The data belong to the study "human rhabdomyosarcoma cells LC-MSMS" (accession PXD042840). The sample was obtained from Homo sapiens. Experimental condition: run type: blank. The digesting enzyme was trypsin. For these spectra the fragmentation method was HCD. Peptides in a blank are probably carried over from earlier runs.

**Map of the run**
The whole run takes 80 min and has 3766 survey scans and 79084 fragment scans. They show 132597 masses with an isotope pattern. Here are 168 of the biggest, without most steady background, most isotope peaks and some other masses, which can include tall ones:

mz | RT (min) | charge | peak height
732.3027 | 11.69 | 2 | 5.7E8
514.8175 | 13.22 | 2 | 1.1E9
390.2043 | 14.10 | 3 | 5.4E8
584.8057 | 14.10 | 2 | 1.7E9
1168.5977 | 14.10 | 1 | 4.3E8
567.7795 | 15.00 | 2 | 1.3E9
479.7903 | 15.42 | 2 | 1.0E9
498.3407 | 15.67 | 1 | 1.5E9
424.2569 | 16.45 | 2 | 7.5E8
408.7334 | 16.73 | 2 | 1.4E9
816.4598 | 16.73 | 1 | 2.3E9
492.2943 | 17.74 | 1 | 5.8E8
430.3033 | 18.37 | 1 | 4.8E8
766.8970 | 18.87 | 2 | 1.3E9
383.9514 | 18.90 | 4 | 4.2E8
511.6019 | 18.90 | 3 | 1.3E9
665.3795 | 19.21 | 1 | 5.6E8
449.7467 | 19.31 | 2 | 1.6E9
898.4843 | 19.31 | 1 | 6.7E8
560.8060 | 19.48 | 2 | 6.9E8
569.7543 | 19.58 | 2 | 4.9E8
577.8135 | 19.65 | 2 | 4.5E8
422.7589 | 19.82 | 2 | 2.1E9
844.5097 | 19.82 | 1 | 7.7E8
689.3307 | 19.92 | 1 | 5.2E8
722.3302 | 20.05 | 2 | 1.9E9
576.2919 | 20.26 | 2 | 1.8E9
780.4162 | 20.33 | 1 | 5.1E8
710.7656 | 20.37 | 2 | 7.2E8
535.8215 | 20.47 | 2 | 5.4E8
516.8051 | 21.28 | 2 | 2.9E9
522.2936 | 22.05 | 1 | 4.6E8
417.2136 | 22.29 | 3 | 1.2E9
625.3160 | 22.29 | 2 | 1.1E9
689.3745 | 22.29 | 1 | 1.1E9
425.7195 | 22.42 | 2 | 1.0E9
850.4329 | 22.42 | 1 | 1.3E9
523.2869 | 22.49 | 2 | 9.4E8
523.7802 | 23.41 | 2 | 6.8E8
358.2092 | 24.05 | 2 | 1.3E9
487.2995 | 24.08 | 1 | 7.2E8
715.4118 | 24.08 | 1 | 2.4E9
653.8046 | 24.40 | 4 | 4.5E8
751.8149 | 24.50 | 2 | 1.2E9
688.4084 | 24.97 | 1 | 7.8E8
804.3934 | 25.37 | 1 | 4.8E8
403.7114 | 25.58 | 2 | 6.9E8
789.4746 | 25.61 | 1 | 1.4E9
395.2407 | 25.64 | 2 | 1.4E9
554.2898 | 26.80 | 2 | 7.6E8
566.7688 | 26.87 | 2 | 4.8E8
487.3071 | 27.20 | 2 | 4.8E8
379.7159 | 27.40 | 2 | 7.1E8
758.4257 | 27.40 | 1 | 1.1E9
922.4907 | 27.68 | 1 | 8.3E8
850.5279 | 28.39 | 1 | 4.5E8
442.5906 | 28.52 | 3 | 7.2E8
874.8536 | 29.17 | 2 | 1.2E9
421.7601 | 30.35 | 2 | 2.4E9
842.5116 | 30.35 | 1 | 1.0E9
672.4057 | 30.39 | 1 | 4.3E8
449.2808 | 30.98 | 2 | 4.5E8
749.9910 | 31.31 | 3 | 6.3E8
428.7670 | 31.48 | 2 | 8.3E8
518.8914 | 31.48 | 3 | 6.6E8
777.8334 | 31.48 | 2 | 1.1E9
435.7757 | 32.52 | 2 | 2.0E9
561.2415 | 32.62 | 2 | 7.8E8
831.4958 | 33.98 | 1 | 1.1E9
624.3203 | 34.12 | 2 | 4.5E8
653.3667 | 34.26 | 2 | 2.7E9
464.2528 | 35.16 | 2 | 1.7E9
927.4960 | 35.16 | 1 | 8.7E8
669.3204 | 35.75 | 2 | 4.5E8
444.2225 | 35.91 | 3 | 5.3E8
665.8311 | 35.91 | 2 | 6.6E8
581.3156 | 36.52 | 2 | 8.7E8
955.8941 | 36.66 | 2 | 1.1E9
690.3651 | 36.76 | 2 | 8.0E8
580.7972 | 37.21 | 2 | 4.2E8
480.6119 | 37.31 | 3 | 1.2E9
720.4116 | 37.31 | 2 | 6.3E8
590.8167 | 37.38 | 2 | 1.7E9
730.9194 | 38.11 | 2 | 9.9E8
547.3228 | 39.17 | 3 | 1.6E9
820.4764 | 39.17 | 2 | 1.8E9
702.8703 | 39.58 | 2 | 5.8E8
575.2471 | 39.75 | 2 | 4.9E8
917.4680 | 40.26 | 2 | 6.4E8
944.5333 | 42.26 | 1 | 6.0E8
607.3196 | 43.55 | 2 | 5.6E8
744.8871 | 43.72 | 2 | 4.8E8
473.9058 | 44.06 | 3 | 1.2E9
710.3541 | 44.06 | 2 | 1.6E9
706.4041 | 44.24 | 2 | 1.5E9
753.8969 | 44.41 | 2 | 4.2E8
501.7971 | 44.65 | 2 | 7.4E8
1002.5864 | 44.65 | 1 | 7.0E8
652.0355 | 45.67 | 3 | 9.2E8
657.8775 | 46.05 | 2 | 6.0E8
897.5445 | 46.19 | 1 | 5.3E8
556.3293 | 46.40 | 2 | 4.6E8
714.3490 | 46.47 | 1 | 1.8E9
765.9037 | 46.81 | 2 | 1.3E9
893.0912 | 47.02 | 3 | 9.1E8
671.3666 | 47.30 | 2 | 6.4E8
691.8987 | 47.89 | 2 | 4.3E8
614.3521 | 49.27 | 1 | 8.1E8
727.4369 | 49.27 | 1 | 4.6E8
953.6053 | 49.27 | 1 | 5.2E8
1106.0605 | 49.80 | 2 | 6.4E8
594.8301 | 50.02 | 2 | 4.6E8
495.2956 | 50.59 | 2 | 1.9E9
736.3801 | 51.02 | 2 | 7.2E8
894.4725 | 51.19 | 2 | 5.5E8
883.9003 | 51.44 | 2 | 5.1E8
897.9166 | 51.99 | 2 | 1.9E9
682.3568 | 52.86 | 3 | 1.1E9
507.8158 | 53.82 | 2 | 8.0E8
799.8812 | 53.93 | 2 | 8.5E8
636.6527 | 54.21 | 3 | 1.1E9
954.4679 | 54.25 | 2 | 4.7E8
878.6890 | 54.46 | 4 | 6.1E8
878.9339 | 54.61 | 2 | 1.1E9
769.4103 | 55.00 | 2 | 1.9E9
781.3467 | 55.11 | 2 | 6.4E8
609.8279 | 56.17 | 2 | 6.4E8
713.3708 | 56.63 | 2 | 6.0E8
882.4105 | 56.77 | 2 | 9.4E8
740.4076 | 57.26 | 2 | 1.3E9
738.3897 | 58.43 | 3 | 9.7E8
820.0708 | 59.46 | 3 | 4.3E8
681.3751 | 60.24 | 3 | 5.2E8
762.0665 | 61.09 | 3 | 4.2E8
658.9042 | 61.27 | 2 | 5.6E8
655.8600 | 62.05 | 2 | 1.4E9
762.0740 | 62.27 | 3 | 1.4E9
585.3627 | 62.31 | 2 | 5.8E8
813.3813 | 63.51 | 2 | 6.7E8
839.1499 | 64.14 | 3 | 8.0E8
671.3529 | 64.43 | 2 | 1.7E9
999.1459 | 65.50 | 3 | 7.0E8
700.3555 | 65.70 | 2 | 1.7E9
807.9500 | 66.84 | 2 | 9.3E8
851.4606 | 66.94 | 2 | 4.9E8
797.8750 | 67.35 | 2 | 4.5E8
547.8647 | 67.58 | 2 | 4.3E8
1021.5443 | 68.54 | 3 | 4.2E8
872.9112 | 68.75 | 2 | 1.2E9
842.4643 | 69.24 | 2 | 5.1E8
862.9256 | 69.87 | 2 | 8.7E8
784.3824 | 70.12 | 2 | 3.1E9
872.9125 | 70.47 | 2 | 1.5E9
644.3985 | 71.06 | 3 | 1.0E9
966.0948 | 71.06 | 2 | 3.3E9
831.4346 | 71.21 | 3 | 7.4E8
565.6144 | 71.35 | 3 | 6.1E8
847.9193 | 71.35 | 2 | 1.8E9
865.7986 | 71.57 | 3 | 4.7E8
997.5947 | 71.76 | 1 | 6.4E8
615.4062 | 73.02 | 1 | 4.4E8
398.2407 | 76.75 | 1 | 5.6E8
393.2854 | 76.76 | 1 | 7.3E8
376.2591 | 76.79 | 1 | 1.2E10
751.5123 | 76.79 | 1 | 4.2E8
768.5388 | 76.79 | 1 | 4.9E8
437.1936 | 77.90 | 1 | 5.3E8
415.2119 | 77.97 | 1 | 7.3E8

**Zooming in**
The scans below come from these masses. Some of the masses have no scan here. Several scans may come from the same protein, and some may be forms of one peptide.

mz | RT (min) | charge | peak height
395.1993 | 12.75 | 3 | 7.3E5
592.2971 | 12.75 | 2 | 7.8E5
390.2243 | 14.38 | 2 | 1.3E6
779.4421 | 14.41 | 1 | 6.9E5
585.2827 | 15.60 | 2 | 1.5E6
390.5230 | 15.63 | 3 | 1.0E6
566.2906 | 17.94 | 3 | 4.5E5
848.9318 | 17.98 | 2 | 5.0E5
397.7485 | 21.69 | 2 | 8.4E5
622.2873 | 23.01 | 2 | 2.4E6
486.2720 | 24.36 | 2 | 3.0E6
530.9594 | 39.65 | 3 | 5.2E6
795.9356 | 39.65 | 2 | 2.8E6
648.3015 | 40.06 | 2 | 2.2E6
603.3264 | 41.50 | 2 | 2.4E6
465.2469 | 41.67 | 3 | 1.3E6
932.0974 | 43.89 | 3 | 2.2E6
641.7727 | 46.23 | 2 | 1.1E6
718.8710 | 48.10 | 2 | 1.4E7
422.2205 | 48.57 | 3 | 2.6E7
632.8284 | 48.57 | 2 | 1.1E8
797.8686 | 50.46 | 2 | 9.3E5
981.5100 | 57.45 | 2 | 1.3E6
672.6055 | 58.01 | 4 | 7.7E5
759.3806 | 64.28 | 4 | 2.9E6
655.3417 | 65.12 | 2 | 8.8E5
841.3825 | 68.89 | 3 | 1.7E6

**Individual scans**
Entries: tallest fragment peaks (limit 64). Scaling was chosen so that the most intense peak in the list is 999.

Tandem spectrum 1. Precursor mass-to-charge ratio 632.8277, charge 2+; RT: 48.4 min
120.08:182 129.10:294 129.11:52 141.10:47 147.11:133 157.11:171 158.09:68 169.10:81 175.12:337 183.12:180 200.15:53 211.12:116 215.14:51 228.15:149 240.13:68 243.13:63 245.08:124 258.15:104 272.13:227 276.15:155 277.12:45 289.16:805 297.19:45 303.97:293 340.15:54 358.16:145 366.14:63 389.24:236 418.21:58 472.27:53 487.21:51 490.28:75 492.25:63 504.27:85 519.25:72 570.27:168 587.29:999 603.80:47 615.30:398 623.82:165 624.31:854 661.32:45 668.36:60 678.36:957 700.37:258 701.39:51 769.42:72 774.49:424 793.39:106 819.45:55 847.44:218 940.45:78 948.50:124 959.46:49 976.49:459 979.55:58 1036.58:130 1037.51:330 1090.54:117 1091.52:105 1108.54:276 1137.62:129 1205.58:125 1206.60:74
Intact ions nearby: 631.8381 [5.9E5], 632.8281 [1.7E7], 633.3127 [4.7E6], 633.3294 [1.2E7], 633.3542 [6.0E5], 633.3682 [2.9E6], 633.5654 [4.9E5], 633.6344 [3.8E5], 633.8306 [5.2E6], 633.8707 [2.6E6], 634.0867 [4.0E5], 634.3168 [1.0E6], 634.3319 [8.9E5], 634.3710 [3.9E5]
Marked peaks: y1 +R at 175.12 | y2 +N at 289.16 | y3 +E at 418.21 | y5 +LF at 678.36 | y6 +D at 793.39 | y7 +F at 940.45 | y8 +P at 1037.51 | y8++ at 519.25 | y9 +A at 1108.54 | b2 +RA at 228.15 | b4 +PF at 472.27 | b5 +D at 587.29 | b6 +L at 700.37 | b7 +F at 847.44 | b8 +E at 976.49 | b9 +N at 1090.54 | y1-H2O at 157.11 | y1-NH3 at 158.09 | y2-NH3 at 272.13 | y9-NH3 at 1091.52 | b2-NH3 at 211.12 | b5-NH3 at 570.27 | b8-NH3 at 959.46 | a1 at 129.11 | a2 at 200.15 | a7 at 819.45 | a8 at 948.50 | precursor-H2O++ at 623.82 | precursor-NH3++ at 624.31 | int. AP-CO at 141.10 | int. AP at 169.10 | int. FE at 277.12 | imm. F at 120.08
Hits:
#1 RAPFDLFENR (prob. 0.99)
From: Heat shock protein HSP 90-alpha (HSP90AA1, P07900)

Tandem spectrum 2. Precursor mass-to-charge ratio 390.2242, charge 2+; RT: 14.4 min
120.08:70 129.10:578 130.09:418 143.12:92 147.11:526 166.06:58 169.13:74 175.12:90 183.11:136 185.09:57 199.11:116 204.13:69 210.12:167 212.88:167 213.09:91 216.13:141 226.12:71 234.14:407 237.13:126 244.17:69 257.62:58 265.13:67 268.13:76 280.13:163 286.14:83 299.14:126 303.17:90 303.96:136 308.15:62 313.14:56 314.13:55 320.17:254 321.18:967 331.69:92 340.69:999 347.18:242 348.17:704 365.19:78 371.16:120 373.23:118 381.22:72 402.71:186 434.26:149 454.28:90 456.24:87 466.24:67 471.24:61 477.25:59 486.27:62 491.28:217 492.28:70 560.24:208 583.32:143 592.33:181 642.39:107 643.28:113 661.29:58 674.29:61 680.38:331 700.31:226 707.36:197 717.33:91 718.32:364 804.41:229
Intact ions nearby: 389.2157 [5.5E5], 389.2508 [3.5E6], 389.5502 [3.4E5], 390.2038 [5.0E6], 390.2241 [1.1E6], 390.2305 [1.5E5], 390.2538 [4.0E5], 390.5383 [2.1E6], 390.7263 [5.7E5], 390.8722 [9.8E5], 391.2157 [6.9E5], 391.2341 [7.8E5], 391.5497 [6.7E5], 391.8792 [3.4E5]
Marked peaks: y1 +K at 147.11 | y2 +G at 204.13 | y4 +LH at 454.28 | y5 +E at 583.32 | y6 +P at 680.38 | y6++ at 340.69 | y1-H2O at 129.10 | y1-NH3 at 130.09 | y6-H2O++ at 331.69 | a2 at 169.13 | int. PELH at 477.25
Hits:
#1 VPELHGK (prob. 0.95)
From: Embigin (EMB, Q6PCB8)

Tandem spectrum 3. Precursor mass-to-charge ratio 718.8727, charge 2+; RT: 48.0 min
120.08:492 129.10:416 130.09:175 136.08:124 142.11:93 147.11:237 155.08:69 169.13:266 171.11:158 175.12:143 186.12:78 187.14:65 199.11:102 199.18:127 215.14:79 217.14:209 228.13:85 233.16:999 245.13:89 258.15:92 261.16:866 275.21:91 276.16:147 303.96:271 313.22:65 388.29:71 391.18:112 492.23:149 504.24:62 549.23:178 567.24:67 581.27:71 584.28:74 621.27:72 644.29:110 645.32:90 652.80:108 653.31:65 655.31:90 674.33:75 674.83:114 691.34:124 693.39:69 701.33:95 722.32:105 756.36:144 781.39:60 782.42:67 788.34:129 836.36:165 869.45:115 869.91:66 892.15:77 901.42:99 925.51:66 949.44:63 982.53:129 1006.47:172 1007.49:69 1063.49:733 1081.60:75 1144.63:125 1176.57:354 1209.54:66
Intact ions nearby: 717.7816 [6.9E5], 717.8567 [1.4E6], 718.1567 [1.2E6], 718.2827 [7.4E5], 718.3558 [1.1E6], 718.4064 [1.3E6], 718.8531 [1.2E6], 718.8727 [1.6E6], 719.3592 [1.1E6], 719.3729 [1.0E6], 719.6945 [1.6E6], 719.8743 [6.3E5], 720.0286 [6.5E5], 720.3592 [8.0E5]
Marked peaks: y1 +K at 147.11 | y2 +E at 276.16 | y3 +N[Deamidated] at 391.18 | y4 +T at 492.23 | y5 +E at 621.27 | y6 +T at 722.32 | y7 +N at 836.36 | y8 +L at 949.44 | y9 +G at 1006.47 | y10 +G at 1063.49 | y11 +I at 1176.57 | b2 +LF at 261.16 | y1-H2O at 129.10 | y1-NH3 at 130.09 | y2-H2O at 258.15 | a2 at 233.16 | int. IG at 171.11 | int. LN at 228.13 | imm. F at 120.08
Hits:
#1 LFIGGLNTETN[Deamidated]EK (prob. 0.99)
From: RNA-binding motif protein, X chromosome (RBMX, P38159) (or a close relative)

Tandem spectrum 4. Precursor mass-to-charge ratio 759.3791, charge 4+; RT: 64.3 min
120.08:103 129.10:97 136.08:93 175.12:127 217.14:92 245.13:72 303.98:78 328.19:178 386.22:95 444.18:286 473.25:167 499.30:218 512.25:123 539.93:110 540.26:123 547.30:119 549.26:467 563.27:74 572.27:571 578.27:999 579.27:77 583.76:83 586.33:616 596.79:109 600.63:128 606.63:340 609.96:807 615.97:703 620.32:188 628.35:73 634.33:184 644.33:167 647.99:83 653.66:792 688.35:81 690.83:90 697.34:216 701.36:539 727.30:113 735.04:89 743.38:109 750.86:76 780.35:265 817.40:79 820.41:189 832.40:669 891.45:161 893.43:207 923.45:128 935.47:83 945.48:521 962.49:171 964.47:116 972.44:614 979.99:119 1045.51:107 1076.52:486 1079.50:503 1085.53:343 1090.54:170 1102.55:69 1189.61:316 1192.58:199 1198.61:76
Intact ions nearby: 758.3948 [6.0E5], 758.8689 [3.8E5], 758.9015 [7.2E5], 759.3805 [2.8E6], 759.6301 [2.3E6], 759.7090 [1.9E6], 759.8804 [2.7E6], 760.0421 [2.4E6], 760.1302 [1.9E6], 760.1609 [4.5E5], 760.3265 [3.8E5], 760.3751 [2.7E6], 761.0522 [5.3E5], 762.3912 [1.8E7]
Marked peaks: y1 +R at 175.12 | y4 +PLN at 499.30 | y5 +S at 586.33 | y6 +D at 701.36 | y7 +M at 832.40 | y8 +L at 945.48 | y8++ at 473.25 | y9 +M at 1076.52 | y10 +L at 1189.61 | b4 at 444.18 | b7 +PGE at 727.30 | b11++ at 583.76 | b13++ +IT at 690.83 | b15+++ +HQ at 549.26 | b16+++ +S at 578.27 | b17++ +L at 923.45 | b17+++ at 615.97 | b18++ +L at 979.99 | b18+++ at 653.66 | b19++ +M at 1045.51 | b19+++ at 697.34 | b20+++ +L at 735.04 | int. LM-CO at 217.14 | int. LM at 245.13
Hits:
#1 N[Deamidated]GRDPGEARPDITHQSLLMLMDSPLNR (prob. 0.95)
From: Ribosomal RNA small subunit methyltransferase NEP1 (EMG1, Q92979)

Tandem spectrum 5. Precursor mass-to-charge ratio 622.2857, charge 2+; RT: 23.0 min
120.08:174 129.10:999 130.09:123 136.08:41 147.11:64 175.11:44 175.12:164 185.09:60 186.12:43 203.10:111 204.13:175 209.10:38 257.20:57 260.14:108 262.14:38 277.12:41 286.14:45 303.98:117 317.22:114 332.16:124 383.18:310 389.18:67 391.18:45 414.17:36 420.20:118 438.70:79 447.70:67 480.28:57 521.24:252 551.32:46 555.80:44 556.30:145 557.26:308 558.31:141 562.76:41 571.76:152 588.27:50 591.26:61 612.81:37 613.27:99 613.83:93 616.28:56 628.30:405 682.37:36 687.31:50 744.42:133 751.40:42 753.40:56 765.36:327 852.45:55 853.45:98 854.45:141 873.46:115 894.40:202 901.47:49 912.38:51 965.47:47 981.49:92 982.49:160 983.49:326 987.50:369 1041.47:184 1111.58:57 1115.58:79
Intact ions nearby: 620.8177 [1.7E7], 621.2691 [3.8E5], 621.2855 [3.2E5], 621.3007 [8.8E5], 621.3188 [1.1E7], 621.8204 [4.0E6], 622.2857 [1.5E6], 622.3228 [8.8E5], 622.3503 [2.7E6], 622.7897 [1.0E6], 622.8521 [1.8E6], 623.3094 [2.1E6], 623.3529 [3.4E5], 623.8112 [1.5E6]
Marked peaks: y1 +R at 175.12 | y3 +NM at 420.20 | y4 +H at 557.26 | y5 +A at 628.30 | y6 +H at 765.36 | y6++ at 383.18 | y7 +E at 894.40 | y7++ at 447.70 | y8 +F at 1041.47 | y8++ at 521.24 | y9++ +T at 571.76 | b2 +TT at 203.10 | b5 +FEH at 616.28 | b6 +A at 687.31 | y7-H2O++ at 438.70 | y9-H2O++ at 562.76 | b2-H2O at 185.09 | b3-H2O at 332.16 | a2 at 175.11 | a5 at 588.27 | precursor-H2O++ at 613.27 | int. HA at 209.10 | int. FE at 277.12 | int. FEH at 414.17 | imm. F at 120.08
Hits:
#1 TTFEHAHNMR (prob. 0.99)
From: Elongation factor 2 (EEF2, P13639)

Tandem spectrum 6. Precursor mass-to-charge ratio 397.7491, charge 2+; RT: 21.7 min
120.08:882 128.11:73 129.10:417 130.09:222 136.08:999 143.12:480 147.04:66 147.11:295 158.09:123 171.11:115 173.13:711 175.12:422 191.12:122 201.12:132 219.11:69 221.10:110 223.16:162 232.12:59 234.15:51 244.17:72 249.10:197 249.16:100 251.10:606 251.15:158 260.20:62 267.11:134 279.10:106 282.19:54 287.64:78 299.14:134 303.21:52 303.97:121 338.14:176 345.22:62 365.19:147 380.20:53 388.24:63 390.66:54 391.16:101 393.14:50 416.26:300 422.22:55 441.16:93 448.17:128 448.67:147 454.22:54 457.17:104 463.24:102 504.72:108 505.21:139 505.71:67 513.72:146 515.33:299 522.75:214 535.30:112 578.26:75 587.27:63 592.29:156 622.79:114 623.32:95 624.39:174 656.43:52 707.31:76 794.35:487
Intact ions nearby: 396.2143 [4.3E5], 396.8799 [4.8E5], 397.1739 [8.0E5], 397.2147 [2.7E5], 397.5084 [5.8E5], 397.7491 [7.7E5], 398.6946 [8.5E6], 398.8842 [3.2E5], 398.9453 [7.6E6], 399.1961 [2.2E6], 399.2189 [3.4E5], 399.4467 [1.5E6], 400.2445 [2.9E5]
Marked peaks: y1 +K at 147.11 | y2 +L at 260.20 | y5 +NHL at 624.39 | b2 +GI at 171.11 | b4 +NH at 422.22 | b5 +L at 535.30 | y1-H2O at 129.10 | y1-NH3 at 130.09 | a2 at 143.12
Hits:
#1 GINHLLK (prob. 0.50)
From: DNA primase small subunit (PRIM1, P49642), if the peptide is right

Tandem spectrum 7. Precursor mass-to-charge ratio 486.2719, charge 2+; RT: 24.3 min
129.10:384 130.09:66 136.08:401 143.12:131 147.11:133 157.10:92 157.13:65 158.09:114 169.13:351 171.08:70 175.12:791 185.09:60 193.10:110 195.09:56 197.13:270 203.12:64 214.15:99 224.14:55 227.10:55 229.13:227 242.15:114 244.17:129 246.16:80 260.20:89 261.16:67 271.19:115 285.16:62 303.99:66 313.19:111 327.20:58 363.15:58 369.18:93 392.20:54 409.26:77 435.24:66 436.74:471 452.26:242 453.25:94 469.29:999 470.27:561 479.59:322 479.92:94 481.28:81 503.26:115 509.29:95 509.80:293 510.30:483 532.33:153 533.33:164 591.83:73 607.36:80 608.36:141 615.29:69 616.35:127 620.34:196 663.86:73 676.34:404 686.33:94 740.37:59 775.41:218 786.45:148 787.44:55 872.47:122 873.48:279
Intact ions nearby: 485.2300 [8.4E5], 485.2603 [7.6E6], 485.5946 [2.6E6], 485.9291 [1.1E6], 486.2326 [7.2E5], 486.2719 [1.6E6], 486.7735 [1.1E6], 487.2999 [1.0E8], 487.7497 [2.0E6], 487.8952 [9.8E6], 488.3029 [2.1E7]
Marked peaks: y1 +K at 147.11 | y2 +N at 261.16 | y3 +M at 392.20 | y6 +GVQ at 676.34 | y7 +V at 775.41 | y8 +P at 872.47 | y8++ at 436.74 | b2 +VP at 197.13 | y1-H2O at 129.10 | y1-NH3 at 130.09 | a2 at 169.13
Hits:
#1 VPVGVQMNK (prob. 0.99)
From: Embigin (EMB, Q6PCB8)

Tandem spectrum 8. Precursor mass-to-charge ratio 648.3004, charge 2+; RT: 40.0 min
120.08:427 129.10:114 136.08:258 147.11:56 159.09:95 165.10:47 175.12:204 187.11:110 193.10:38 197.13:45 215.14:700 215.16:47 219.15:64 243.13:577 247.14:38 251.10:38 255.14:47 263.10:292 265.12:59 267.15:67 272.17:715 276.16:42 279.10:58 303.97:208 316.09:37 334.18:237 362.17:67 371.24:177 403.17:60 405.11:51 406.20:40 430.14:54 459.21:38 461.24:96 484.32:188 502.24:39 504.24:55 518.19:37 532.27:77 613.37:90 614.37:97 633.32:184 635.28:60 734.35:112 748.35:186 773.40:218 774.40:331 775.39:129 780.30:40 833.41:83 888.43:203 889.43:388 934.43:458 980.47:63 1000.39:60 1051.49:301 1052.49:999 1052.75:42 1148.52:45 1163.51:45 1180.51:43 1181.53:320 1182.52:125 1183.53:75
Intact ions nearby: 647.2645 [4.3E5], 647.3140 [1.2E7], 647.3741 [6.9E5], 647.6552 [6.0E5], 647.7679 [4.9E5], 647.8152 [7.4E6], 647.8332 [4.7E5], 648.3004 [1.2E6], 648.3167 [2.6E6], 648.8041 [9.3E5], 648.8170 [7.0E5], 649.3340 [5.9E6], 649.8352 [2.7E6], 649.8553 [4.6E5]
Marked peaks: y1 +K at 147.11 | y2 +E at 276.16 | y4 +GQ at 461.24 | y5 +A at 532.27 | y6 +T at 633.32 | y7 +D at 748.35 | y8 +W at 934.43 | y10 +N[Deamidated]V at 1148.52 | b2 +FN[Deamidated] at 263.10 | b3 +V at 362.17 | y1-H2O at 129.10 | y8-NH3++ at 459.21 | a3 at 334.18 | imm. F at 120.08 | imm. W at 159.09
Hits:
#1 FN[Deamidated]VWDTAGQEK (prob. 0.99)
From: GTP-binding nuclear protein Ran (RAN, P62826)

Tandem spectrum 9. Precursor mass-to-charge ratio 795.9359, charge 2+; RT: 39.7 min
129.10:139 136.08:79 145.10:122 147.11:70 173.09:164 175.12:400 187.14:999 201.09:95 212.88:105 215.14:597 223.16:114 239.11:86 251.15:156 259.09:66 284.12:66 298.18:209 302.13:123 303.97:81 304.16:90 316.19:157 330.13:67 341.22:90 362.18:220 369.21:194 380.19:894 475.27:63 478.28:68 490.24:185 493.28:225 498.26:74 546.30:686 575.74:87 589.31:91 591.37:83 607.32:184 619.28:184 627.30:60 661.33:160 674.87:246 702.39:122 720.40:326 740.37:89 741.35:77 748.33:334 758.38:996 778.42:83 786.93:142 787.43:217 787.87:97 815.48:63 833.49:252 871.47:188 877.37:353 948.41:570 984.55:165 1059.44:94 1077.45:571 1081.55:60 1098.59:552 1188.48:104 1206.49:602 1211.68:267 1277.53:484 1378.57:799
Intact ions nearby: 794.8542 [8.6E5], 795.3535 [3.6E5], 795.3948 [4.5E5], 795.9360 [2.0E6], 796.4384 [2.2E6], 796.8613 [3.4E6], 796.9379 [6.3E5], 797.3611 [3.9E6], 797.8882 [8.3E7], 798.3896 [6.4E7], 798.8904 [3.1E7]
Marked peaks: y1 +R at 175.12 | y4 +KQD at 546.30 | y5 +N[Deamidated] at 661.33 | y6 +P at 758.38 | y7 +I at 871.47 | y8 +L at 984.55 | y9 +N at 1098.59 | y10 +I at 1211.68 | y11++ +H at 674.87 | b3 +ELH at 380.19 | b4 +I at 493.28 | b5 +N at 607.32 | b6 +L at 720.40 | b7 +I at 833.49 | y6-H2O at 740.37 | y6-NH3 at 741.35 | y9-NH3 at 1081.55 | b3-H2O at 362.18 | b4-H2O at 475.27 | b5-H2O at 589.31 | b6-H2O at 702.39 | b7-H2O at 815.48 | a2 at 215.14 | precursor-H2O++ at 786.93 | int. LH-CO at 223.16 | int. LH at 251.15 | int. INL at 341.22 | int. LHIN at 478.28 | precursor-H2O++ isotope at 787.43
Hits:
#1 ELHINLIPN[Deamidated]KQDR (prob. 0.98)
From: Heat shock protein HSP 90-alpha (HSP90AA1, P07900)

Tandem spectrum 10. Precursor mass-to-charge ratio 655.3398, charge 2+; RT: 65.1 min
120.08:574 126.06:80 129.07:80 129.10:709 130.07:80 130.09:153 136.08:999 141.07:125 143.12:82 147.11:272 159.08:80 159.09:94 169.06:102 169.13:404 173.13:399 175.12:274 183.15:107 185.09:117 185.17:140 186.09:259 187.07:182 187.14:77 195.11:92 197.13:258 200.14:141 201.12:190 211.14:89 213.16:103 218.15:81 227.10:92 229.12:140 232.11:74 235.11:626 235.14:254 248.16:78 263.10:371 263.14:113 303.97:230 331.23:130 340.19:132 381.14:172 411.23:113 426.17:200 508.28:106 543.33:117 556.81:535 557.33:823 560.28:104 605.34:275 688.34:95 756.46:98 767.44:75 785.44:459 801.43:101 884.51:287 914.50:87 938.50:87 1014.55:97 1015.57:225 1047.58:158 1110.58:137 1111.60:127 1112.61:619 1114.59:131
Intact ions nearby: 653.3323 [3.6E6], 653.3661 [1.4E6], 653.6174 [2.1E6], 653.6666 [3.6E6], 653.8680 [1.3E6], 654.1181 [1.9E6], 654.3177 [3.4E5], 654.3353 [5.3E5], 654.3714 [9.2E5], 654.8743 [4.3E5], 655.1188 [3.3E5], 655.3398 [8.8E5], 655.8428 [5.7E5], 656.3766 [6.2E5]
Marked peaks: y1 +K at 147.11 | y2 +A at 218.15 | y3 +L at 331.23 | y5 +PE at 557.33 | y7 +EV at 785.44 | y8 +V at 884.51 | y9 +Y at 1047.58 | b2 +N[Deamidated]F at 263.10 | b3 +Y at 426.17 | y1-H2O at 129.10 | y1-NH3 at 130.09 | y2-H2O at 200.14 | y2-NH3 at 201.12 | y7-H2O at 767.44 | a2 at 235.11 | int. PEL at 340.19 | imm. F at 120.08 | imm. Y at 136.08
Hits:
#1 N[Deamidated]FYVEVPELAK (prob. 0.98)
From: Probable ATP-dependent RNA helicase DDX46 (DDX46, Q7L014)

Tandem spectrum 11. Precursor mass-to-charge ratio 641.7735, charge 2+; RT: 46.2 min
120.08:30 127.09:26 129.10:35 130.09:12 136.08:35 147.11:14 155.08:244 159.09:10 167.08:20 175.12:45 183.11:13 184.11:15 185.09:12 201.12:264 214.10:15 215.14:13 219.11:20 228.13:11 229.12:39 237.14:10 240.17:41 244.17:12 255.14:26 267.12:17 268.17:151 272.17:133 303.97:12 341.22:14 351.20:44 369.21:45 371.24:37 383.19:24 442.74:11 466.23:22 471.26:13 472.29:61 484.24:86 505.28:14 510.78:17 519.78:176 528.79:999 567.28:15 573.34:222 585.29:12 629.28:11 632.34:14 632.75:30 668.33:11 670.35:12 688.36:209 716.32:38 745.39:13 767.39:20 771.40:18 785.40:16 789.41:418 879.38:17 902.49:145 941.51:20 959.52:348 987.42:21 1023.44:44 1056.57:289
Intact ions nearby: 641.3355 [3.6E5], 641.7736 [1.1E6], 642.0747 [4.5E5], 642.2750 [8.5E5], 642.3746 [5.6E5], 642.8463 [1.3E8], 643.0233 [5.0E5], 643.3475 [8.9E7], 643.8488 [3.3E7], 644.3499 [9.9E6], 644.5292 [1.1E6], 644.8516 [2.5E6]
Marked peaks: y1 +R at 175.12 | y4 +C[Carbamidomethyl]FF at 629.28 | y5 +S at 716.32 | y6 +Y at 879.38 | y8 +GS at 1023.44 | imm. F at 120.08 | imm. Y at 136.08
Hits:
#1 QMGSYSC[Carbamidomethyl]FFR (prob. 0.90)
From: Embigin (EMB, Q6PCB8)

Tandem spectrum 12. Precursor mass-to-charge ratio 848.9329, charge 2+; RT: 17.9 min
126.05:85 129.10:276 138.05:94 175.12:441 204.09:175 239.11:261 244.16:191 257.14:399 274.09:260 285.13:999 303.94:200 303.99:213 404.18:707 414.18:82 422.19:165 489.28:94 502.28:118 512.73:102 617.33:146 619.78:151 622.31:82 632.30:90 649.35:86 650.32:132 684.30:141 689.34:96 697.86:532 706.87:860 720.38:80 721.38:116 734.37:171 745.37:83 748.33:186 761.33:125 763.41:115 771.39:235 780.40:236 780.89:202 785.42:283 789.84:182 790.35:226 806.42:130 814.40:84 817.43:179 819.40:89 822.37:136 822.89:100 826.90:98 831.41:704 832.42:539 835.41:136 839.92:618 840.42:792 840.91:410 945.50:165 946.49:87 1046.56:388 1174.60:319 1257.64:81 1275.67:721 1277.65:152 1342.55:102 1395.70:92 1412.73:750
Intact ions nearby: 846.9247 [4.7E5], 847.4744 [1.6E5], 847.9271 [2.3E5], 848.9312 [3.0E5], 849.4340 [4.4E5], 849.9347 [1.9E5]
Marked peaks: y1 +R at 175.12 | y4 +QSV at 489.28 | y5 +Q at 617.33 | y8 +QSL at 945.50 | y9 +T at 1046.56 | y10 +Q at 1174.60 | y11 +T at 1275.67 | y12 +H at 1412.73 | y12++ at 706.87 | y13++ +F at 780.40 | b2 +HF at 285.13 | b3 +H at 422.19 | y11-H2O at 1257.64 | y12-NH3 at 1395.70 | y12-H2O++ at 697.86 | y13-H2O++ at 771.39 | b3-H2O at 404.18 | a2 at 257.14 | precursor-H2O++ at 839.92 | precursor-NH3++ at 840.42 | int. HT at 239.11
Hits:
#1 HFHTQTQSLQQSVR (prob. 0.99)
From: RNA/RNP complex-1-interacting phosphatase (DUSP11, O75319)

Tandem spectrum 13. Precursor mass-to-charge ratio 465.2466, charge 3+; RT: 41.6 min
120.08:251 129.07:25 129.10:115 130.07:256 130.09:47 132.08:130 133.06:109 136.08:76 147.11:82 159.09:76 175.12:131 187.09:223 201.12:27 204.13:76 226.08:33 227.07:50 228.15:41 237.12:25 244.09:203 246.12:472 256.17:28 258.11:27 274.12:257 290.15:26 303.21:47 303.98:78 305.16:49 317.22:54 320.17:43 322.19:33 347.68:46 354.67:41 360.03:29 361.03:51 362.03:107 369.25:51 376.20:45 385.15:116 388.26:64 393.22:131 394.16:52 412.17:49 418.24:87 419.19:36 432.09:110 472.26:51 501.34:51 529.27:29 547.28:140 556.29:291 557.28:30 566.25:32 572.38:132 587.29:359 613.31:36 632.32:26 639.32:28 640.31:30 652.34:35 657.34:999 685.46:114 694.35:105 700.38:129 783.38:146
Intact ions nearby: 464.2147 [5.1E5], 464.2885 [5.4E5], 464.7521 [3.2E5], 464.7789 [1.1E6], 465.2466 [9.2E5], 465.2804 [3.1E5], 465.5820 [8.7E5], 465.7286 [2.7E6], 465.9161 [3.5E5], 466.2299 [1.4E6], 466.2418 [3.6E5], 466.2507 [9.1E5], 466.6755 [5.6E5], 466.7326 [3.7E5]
Compared with scan 1, the neutral mass is about 129.08 Da heavier. Recurring here: that scan's b2, b4, b5 and b6. Moved by the same mass: that scan's y2 to 418.24 (y3 here), y3 to 547.28 (y4 here).
Marked peaks: y1 +K at 147.11 | y2 +R at 303.21 | y3 +N[Deamidated] at 418.24 | y4 +E at 547.28 | y5 +F at 694.35 | y5++ at 347.68 | b2 +RA at 228.15 | b4 +PF at 472.26 | b5 +D at 587.29 | b6 +L at 700.38 | y1-H2O at 129.10 | y1-NH3 at 130.09 | y4-H2O at 529.27 | imm. F at 120.08
Hits:
#1 RAPFDLFEN[Deamidated]RK (prob. 0.99)
From: Heat shock protein HSP 90-alpha (HSP90AA1, P07900)

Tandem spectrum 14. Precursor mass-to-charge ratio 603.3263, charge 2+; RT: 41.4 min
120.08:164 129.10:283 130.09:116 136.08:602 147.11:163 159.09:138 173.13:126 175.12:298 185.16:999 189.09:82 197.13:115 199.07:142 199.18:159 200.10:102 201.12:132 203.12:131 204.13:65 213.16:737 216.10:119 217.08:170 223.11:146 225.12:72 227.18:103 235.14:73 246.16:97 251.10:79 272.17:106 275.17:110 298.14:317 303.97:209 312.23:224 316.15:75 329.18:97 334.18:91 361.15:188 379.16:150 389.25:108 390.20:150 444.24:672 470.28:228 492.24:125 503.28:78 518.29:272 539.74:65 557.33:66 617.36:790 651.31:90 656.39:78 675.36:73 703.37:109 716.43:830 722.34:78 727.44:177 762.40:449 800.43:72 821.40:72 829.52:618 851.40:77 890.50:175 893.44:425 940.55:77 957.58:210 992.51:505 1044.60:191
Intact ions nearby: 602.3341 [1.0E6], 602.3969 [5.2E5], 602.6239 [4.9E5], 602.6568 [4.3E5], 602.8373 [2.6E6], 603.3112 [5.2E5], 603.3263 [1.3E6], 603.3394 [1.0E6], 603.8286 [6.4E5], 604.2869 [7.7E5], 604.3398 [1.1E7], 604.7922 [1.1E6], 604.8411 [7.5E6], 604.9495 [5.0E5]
Marked peaks: y1 +K at 147.11 | y4 +PAE at 444.24 | y5 +I at 557.33 | y6 +V at 656.39 | y7 +A at 727.44 | y8 +Y at 890.50 | b2 +DT at 217.08 | b3 +V at 316.15 | b7 at 762.40 | y1-H2O at 129.10 | y1-NH3 at 130.09 | y3-H2O at 329.18 | b2-H2O at 199.07 | b3-H2O at 298.14 | a2 at 189.09 | int. VYA at 334.18 | imm. Y at 136.08
Hits:
#1 DTVYAVIPAEK (prob. 0.99)
From: ATP synthase mitochondrial F1 complex assembly factor 1 (ATPAF1, Q5TC12)

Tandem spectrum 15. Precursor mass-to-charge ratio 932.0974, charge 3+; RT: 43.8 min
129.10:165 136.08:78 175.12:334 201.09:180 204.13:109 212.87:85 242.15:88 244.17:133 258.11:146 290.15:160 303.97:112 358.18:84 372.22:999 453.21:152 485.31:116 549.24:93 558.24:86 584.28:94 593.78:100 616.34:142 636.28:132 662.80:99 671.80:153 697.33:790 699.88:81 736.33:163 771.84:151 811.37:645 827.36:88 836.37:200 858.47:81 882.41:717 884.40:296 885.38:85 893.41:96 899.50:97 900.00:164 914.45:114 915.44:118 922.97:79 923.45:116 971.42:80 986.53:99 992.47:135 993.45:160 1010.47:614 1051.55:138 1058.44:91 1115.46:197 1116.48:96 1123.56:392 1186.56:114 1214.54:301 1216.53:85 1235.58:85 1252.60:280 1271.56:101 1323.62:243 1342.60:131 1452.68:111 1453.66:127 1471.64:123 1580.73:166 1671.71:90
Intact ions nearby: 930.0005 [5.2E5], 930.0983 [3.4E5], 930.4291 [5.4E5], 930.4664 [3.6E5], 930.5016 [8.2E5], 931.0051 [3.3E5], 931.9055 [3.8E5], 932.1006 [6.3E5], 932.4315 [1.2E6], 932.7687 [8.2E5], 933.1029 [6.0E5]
Marked peaks: y1 +R at 175.12 | y2 +D at 290.15 | y3 +Y at 453.21 | y5 +PF at 697.33 | y6 +N at 811.37 | y7 +A at 882.41 | y8 +Q at 1010.47 | y9 +L at 1123.56 | y10 +E at 1252.60 | y11 +A at 1323.62 | y12 +E at 1452.68 | y14 +GA at 1580.73 | b4 at 358.18 | b6 +PE at 584.28 | b10 at 884.40 | b11 +S at 971.42 | b12 +S at 1058.44 | b13 +G at 1115.46 | b13++ at 558.24 | b14 +V at 1214.54 | b15 +G at 1271.56 | b15++ at 636.28 | b16 +A at 1342.60 | b16++ at 671.80 | b17 +E at 1471.64 | b17++ at 736.33 | b18++ +A at 771.84 | b19 +E at 1671.71 | b19++ at 836.37 | b22++ +LQA at 992.47 | y8-NH3 at 993.45 | y10-NH3 at 1235.58 | b13-H2O++ at 549.24 | b16-H2O++ at 662.80 | b17-H2O at 1453.66 | b19-H2O++ at 827.36 | int. AE at 201.09 | int. LQ at 242.15 | int. GAE at 258.11 | imm. Y at 136.08
Hits:
#1 GSGRPEGGADSSGVGAEAELQANPFYDR (prob. 0.99)
From: ATP synthase mitochondrial F1 complex assembly factor 1 (ATPAF1, Q5TC12)

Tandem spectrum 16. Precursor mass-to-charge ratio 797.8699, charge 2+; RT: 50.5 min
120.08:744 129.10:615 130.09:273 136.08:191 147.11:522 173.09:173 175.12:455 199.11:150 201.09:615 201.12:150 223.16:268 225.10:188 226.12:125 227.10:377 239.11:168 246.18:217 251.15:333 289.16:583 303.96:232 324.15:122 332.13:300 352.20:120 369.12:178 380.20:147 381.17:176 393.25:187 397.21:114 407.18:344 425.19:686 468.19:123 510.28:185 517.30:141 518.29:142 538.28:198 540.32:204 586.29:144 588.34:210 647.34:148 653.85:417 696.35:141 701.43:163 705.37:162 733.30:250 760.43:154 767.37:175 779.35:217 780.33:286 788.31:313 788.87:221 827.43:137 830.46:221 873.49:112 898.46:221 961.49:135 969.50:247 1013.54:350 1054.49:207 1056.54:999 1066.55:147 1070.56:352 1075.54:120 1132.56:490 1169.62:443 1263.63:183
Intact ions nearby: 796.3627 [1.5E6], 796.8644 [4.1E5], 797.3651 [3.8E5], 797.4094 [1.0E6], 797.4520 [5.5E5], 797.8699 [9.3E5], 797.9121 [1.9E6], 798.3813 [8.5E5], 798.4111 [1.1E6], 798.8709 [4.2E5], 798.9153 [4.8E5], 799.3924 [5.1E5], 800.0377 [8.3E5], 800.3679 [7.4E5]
Marked peaks: y1 +K at 147.11 | y4 +EQL at 517.30 | y5 +A at 588.34 | y6 +L at 701.43 | y7 +E at 830.46 | y8 +M at 961.49 | y9 +N at 1075.54 | y9++ at 538.28 | y10 +G at 1132.56 | y11 +M at 1263.63 | b2 +AE at 201.09 | b3 +M at 332.13 | y1-H2O at 129.10 | y1-NH3 at 130.09 | a2 at 173.09 | precursor-H2O++ at 788.87
Hits:
#1 AEMMGNMELAEQLK (prob. 0.99)
From: CWF19-like protein 2 (CWF19L2, Q2TBE0)

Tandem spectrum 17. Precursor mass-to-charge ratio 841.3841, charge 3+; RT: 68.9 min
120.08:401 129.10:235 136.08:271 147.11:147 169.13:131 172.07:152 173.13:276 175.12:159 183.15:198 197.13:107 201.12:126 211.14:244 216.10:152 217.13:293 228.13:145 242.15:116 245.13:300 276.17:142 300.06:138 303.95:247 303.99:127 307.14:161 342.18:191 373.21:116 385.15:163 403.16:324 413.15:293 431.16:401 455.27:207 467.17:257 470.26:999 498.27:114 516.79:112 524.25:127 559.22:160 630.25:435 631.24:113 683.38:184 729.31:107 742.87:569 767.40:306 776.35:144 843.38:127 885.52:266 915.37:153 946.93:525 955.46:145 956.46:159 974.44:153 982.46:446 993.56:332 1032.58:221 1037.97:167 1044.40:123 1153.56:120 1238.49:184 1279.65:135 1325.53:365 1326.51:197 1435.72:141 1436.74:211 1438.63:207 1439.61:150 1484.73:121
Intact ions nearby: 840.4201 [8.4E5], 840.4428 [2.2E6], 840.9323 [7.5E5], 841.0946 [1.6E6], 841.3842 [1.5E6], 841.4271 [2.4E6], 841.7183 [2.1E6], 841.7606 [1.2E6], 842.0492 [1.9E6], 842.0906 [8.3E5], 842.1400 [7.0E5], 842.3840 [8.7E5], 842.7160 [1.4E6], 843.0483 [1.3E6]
Marked peaks: y1 +K at 147.11 | y2 +C[Carbamidomethyl] at 307.14 | y3 +C[Carbamidomethyl] at 467.17 | y5 +VY at 729.31 | y7 +GE at 915.37 | y8 +E at 1044.40 | y10 +GH at 1238.49 | y11 +S at 1325.53 | y12 +L at 1438.63 | y13++ +L at 776.35 | y17++ at 982.46 | b4 at 431.16 | b5 +Q at 559.22 | b6 +A at 630.25 | b18++ at 946.93 | y1-H2O at 129.10 | y18-NH3++ at 1037.97 | b3-H2O at 300.06 | b4-H2O at 413.15 | a4 at 403.16 | int. PIM at 342.18 | int. PIML at 455.27 | imm. Y at 136.08
Hits:
#1 C[Pyro-carbamidomethyl]SSLQAPIMLLSGHEGEVYC[Carbamidomethyl]C[Carbamidomethyl]K (prob. 0.70)
From: U5 small nuclear ribonucleoprotein 40 kDa protein (SNRNP40, Q96DI7), if the peptide is right

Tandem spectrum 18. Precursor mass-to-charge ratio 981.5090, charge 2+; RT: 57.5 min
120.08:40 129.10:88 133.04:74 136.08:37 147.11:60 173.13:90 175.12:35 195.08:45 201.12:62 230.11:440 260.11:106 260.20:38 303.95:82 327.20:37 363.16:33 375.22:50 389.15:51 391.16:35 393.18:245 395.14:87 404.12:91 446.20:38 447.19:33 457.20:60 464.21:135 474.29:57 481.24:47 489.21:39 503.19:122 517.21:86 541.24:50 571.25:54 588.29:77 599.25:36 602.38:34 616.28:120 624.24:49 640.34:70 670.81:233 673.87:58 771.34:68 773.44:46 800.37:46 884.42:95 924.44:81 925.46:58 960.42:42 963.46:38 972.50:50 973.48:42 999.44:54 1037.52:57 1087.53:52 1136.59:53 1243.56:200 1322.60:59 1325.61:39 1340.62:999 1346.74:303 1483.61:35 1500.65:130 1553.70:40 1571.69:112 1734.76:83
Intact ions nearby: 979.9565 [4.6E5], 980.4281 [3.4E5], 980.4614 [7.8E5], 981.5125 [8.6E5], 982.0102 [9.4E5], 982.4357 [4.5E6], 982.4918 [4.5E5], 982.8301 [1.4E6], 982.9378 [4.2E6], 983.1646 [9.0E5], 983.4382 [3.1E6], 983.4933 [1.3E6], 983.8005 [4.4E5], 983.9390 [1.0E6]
Marked peaks: y1 +K at 147.11 | y2 +I at 260.20 | y3 +D at 375.22 | y4 +V at 474.29 | y5 +K at 602.38 | y7 +GN at 773.44 | y8 +C[Trioxidation] at 924.44 | y9 +L at 1037.52 | y10 +V at 1136.59 | y12 +PI at 1346.74 | y12++ at 673.87 | b2 +VC[Carbamidomethyl] at 260.11 | b3 +E at 389.15 | b4 +N at 503.19 | b5 +I at 616.28 | y1-H2O at 129.10 | b5-NH3 at 599.25 | precursor-H2O++ at 972.50 | int. C[Carbamidomethyl]EN at 404.12 | int. C[Carbamidomethyl]ENI at 517.21 | imm. C(cam) at 133.04
Hits:
#1 VC[Carbamidomethyl]ENIPIVLC[Trioxidation]GNKVDIK (prob. 0.90)
From: GTP-binding nuclear protein Ran (RAN, P62826)

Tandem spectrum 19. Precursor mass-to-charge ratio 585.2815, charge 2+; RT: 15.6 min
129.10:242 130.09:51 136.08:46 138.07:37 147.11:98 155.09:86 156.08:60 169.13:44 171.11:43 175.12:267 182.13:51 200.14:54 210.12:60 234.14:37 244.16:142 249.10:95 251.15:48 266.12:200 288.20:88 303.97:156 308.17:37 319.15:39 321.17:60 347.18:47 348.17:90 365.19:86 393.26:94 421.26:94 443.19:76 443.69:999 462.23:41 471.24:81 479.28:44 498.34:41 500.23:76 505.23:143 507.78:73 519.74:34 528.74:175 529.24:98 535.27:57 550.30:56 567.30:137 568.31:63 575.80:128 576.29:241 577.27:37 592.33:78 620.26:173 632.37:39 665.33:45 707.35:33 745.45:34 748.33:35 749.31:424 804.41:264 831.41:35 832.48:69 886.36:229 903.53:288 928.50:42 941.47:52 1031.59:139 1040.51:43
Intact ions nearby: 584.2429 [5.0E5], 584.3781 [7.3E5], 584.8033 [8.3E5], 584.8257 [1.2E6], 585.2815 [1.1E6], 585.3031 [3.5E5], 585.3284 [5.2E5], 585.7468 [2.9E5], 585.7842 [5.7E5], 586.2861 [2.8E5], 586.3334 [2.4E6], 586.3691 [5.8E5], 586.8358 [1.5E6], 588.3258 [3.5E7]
Marked peaks: y1 +R at 175.12 | y4 +SQN[Deamidated] at 505.23 | y5 +D at 620.26 | y6 +E at 749.31 | y7 +H at 886.36 | y7++ at 443.69 | y8++ +I at 500.23 | y9++ +G at 528.74 | b2 +LG at 171.11 | b4 +IH at 421.26 | b5 +E at 550.30 | b6 +D at 665.33 | y9-H2O++ at 519.74 | a4 at 393.26 | int. GIH at 308.17
Hits:
#1 LGIHEDSQN[Deamidated]R (prob. 0.95)
From: Heat shock protein HSP 90-alpha (HSP90AA1, P07900)

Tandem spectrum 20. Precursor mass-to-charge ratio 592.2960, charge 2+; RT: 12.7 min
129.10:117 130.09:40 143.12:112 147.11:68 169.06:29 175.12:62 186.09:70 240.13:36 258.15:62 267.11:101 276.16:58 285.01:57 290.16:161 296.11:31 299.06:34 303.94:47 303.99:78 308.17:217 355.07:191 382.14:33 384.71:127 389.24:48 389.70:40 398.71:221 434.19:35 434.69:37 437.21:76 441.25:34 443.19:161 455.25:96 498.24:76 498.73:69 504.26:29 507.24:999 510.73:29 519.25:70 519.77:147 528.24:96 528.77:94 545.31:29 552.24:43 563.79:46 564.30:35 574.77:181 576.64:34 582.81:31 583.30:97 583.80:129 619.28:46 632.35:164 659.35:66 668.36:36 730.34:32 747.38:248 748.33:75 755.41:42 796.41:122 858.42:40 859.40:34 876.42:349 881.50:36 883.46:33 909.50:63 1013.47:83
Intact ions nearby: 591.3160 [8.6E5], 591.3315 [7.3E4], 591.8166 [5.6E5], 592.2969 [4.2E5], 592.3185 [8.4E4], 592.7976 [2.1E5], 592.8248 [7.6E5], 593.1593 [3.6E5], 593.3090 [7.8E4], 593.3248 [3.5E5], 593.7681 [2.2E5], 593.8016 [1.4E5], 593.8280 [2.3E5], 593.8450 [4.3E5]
Marked peaks: y1 +K at 147.11 | y4 +QNR at 545.31 | y5 +S at 632.35 | y6 +D at 747.38 | y7 +E at 876.42 | y8 +H at 1013.47 | y8++ at 507.24 | y9++ +I at 563.79 | b3 +GIH at 308.17 | b4 +E at 437.21 | b5 +D at 552.24 | b9++ at 519.25 | y1-H2O at 129.10 | y1-NH3 at 130.09 | y6-NH3 at 730.34 | y7-H2O at 858.42 | y7-NH3 at 859.40 | y8-H2O++ at 498.24 | y8-NH3++ at 498.73 | b3-H2O at 290.16 | b9-NH3++ at 510.73 | a2 at 143.12 | precursor-H2O++ at 583.30 | int. HE at 267.11 | int. HED at 382.14 | precursor-H2O++ isotope at 583.80
Hits:
#1 GIHEDSQNRK (prob. 0.99)
From: Heat shock protein HSP 90-alpha (HSP90AA1, P07900)

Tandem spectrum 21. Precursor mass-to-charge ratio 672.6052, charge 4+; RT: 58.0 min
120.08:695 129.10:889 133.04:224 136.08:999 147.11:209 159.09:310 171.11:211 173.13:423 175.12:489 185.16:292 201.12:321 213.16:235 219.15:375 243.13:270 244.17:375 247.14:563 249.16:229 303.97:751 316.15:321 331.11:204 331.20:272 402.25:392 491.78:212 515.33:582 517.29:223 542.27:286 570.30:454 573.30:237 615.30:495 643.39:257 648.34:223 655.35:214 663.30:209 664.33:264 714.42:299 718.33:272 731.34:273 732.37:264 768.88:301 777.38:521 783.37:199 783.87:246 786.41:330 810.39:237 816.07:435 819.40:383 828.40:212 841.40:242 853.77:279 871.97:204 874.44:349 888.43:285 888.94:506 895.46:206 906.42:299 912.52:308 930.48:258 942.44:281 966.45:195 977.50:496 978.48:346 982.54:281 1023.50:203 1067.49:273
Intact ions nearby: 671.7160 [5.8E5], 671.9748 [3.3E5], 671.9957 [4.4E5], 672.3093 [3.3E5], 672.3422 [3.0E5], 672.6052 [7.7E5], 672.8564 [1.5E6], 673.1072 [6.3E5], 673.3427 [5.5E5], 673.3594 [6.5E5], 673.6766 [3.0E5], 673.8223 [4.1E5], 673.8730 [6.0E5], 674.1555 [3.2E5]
Marked peaks: y1 +R at 175.12 | y3 +VQ at 402.25 | y4 +L at 515.33 | y5 +Q at 643.39 | y6 +A at 714.42 | y8 +PT at 912.52 | y16++ at 978.48 | b7 at 895.46 | b12++ at 783.37 | b14++ +PI at 888.43 | imm. Y at 136.08 | b12++ isotope at 783.87
Hits:
#1 KLAQQYYLVYQEPIPTAQLVQR + a calcium ion in place of two protons (+37.947 Da) (site open) (prob. 0.40)
From: Proteasome subunit alpha type-2 (PSMA2, P25787), if the peptide is right

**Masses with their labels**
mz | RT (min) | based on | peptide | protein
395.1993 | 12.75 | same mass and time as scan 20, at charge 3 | GIHEDSQNRK | HSP90AA1
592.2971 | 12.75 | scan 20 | GIHEDSQNRK | HSP90AA1
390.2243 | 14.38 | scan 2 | VPELHGK | EMB
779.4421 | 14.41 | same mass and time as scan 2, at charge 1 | VPELHGK | EMB
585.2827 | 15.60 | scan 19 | LGIHEDSQN[Deamidated]R | HSP90AA1
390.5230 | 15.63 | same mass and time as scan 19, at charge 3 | LGIHEDSQN[Deamidated]R | HSP90AA1
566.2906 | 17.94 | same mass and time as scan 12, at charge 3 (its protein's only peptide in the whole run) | HFHTQTQSLQQSVR | DUSP11 (rests on one peptide)
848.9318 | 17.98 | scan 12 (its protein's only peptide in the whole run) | HFHTQTQSLQQSVR | DUSP11 (rests on one peptide)
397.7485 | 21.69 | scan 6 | GINHLLK (only a guess) | PRIM1, if the peptide is right
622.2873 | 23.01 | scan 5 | TTFEHAHNMR | EEF2
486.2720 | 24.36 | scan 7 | VPVGVQMNK | EMB
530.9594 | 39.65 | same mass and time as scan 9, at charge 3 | ELHINLIPN[Deamidated]KQDR | HSP90AA1
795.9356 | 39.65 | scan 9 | ELHINLIPN[Deamidated]KQDR | HSP90AA1
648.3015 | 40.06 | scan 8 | FN[Deamidated]VWDTAGQEK | RAN
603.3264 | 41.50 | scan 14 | DTVYAVIPAEK | ATPAF1
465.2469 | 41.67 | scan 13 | RAPFDLFEN[Deamidated]RK | HSP90AA1
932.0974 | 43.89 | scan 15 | GSGRPEGGADSSGVGAEAELQANPFYDR | ATPAF1
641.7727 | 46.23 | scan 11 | QMGSYSC[Carbamidomethyl]FFR | EMB
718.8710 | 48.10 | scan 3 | LFIGGLNTETN[Deamidated]EK | RBMX (or a close relative)
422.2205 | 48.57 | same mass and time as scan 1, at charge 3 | RAPFDLFENR | HSP90AA1
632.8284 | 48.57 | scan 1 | RAPFDLFENR | HSP90AA1
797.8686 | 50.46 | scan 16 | AEMMGNMELAEQLK | CWF19L2
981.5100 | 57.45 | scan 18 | VC[Carbamidomethyl]ENIPIVLC[Trioxidation]GNKVDIK | RAN
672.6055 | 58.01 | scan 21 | KLAQQYYLVYQEPIPTAQLVQR plus a calcium ion in place of two protons (+37.947 Da), site not determined (only a guess) | PSMA2, if the peptide is right
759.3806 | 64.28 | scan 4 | N[Deamidated]GRDPGEARPDITHQSLLMLMDSPLNR | EMG1
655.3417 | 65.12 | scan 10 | N[Deamidated]FYVEVPELAK | DDX46
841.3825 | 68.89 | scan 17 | C[Pyro-carbamidomethyl]SSLQAPIMLLSGHEGEVYC[Carbamidomethyl]C[Carbamidomethyl]K (uncertain) | SNRNP40, if the peptide is right

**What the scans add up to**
- Scans 1, 9, 13, 19 and 20: 5 peptides of Heat shock protein HSP 90-alpha (HSP90AA1, P07900). These scans cover residues 75-87, 346-356 and 447-457 of its 732 residues.
- Scans 2, 7 and 11: 3 peptides of Embigin (EMB, Q6PCB8). These scans cover residues 136-145, 158-164 and 201-209 of its 327 residues.
- Scans 8 and 18: 2 peptides of GTP-binding nuclear protein Ran (RAN, P62826). These scans cover residues 61-71 and 111-127 of its 216 residues.
- Scans 14 and 15: 2 peptides of ATP synthase mitochondrial F1 complex assembly factor 1 (ATPAF1, Q5TC12). These scans cover residues 52-79 and 173-183 of its 328 residues.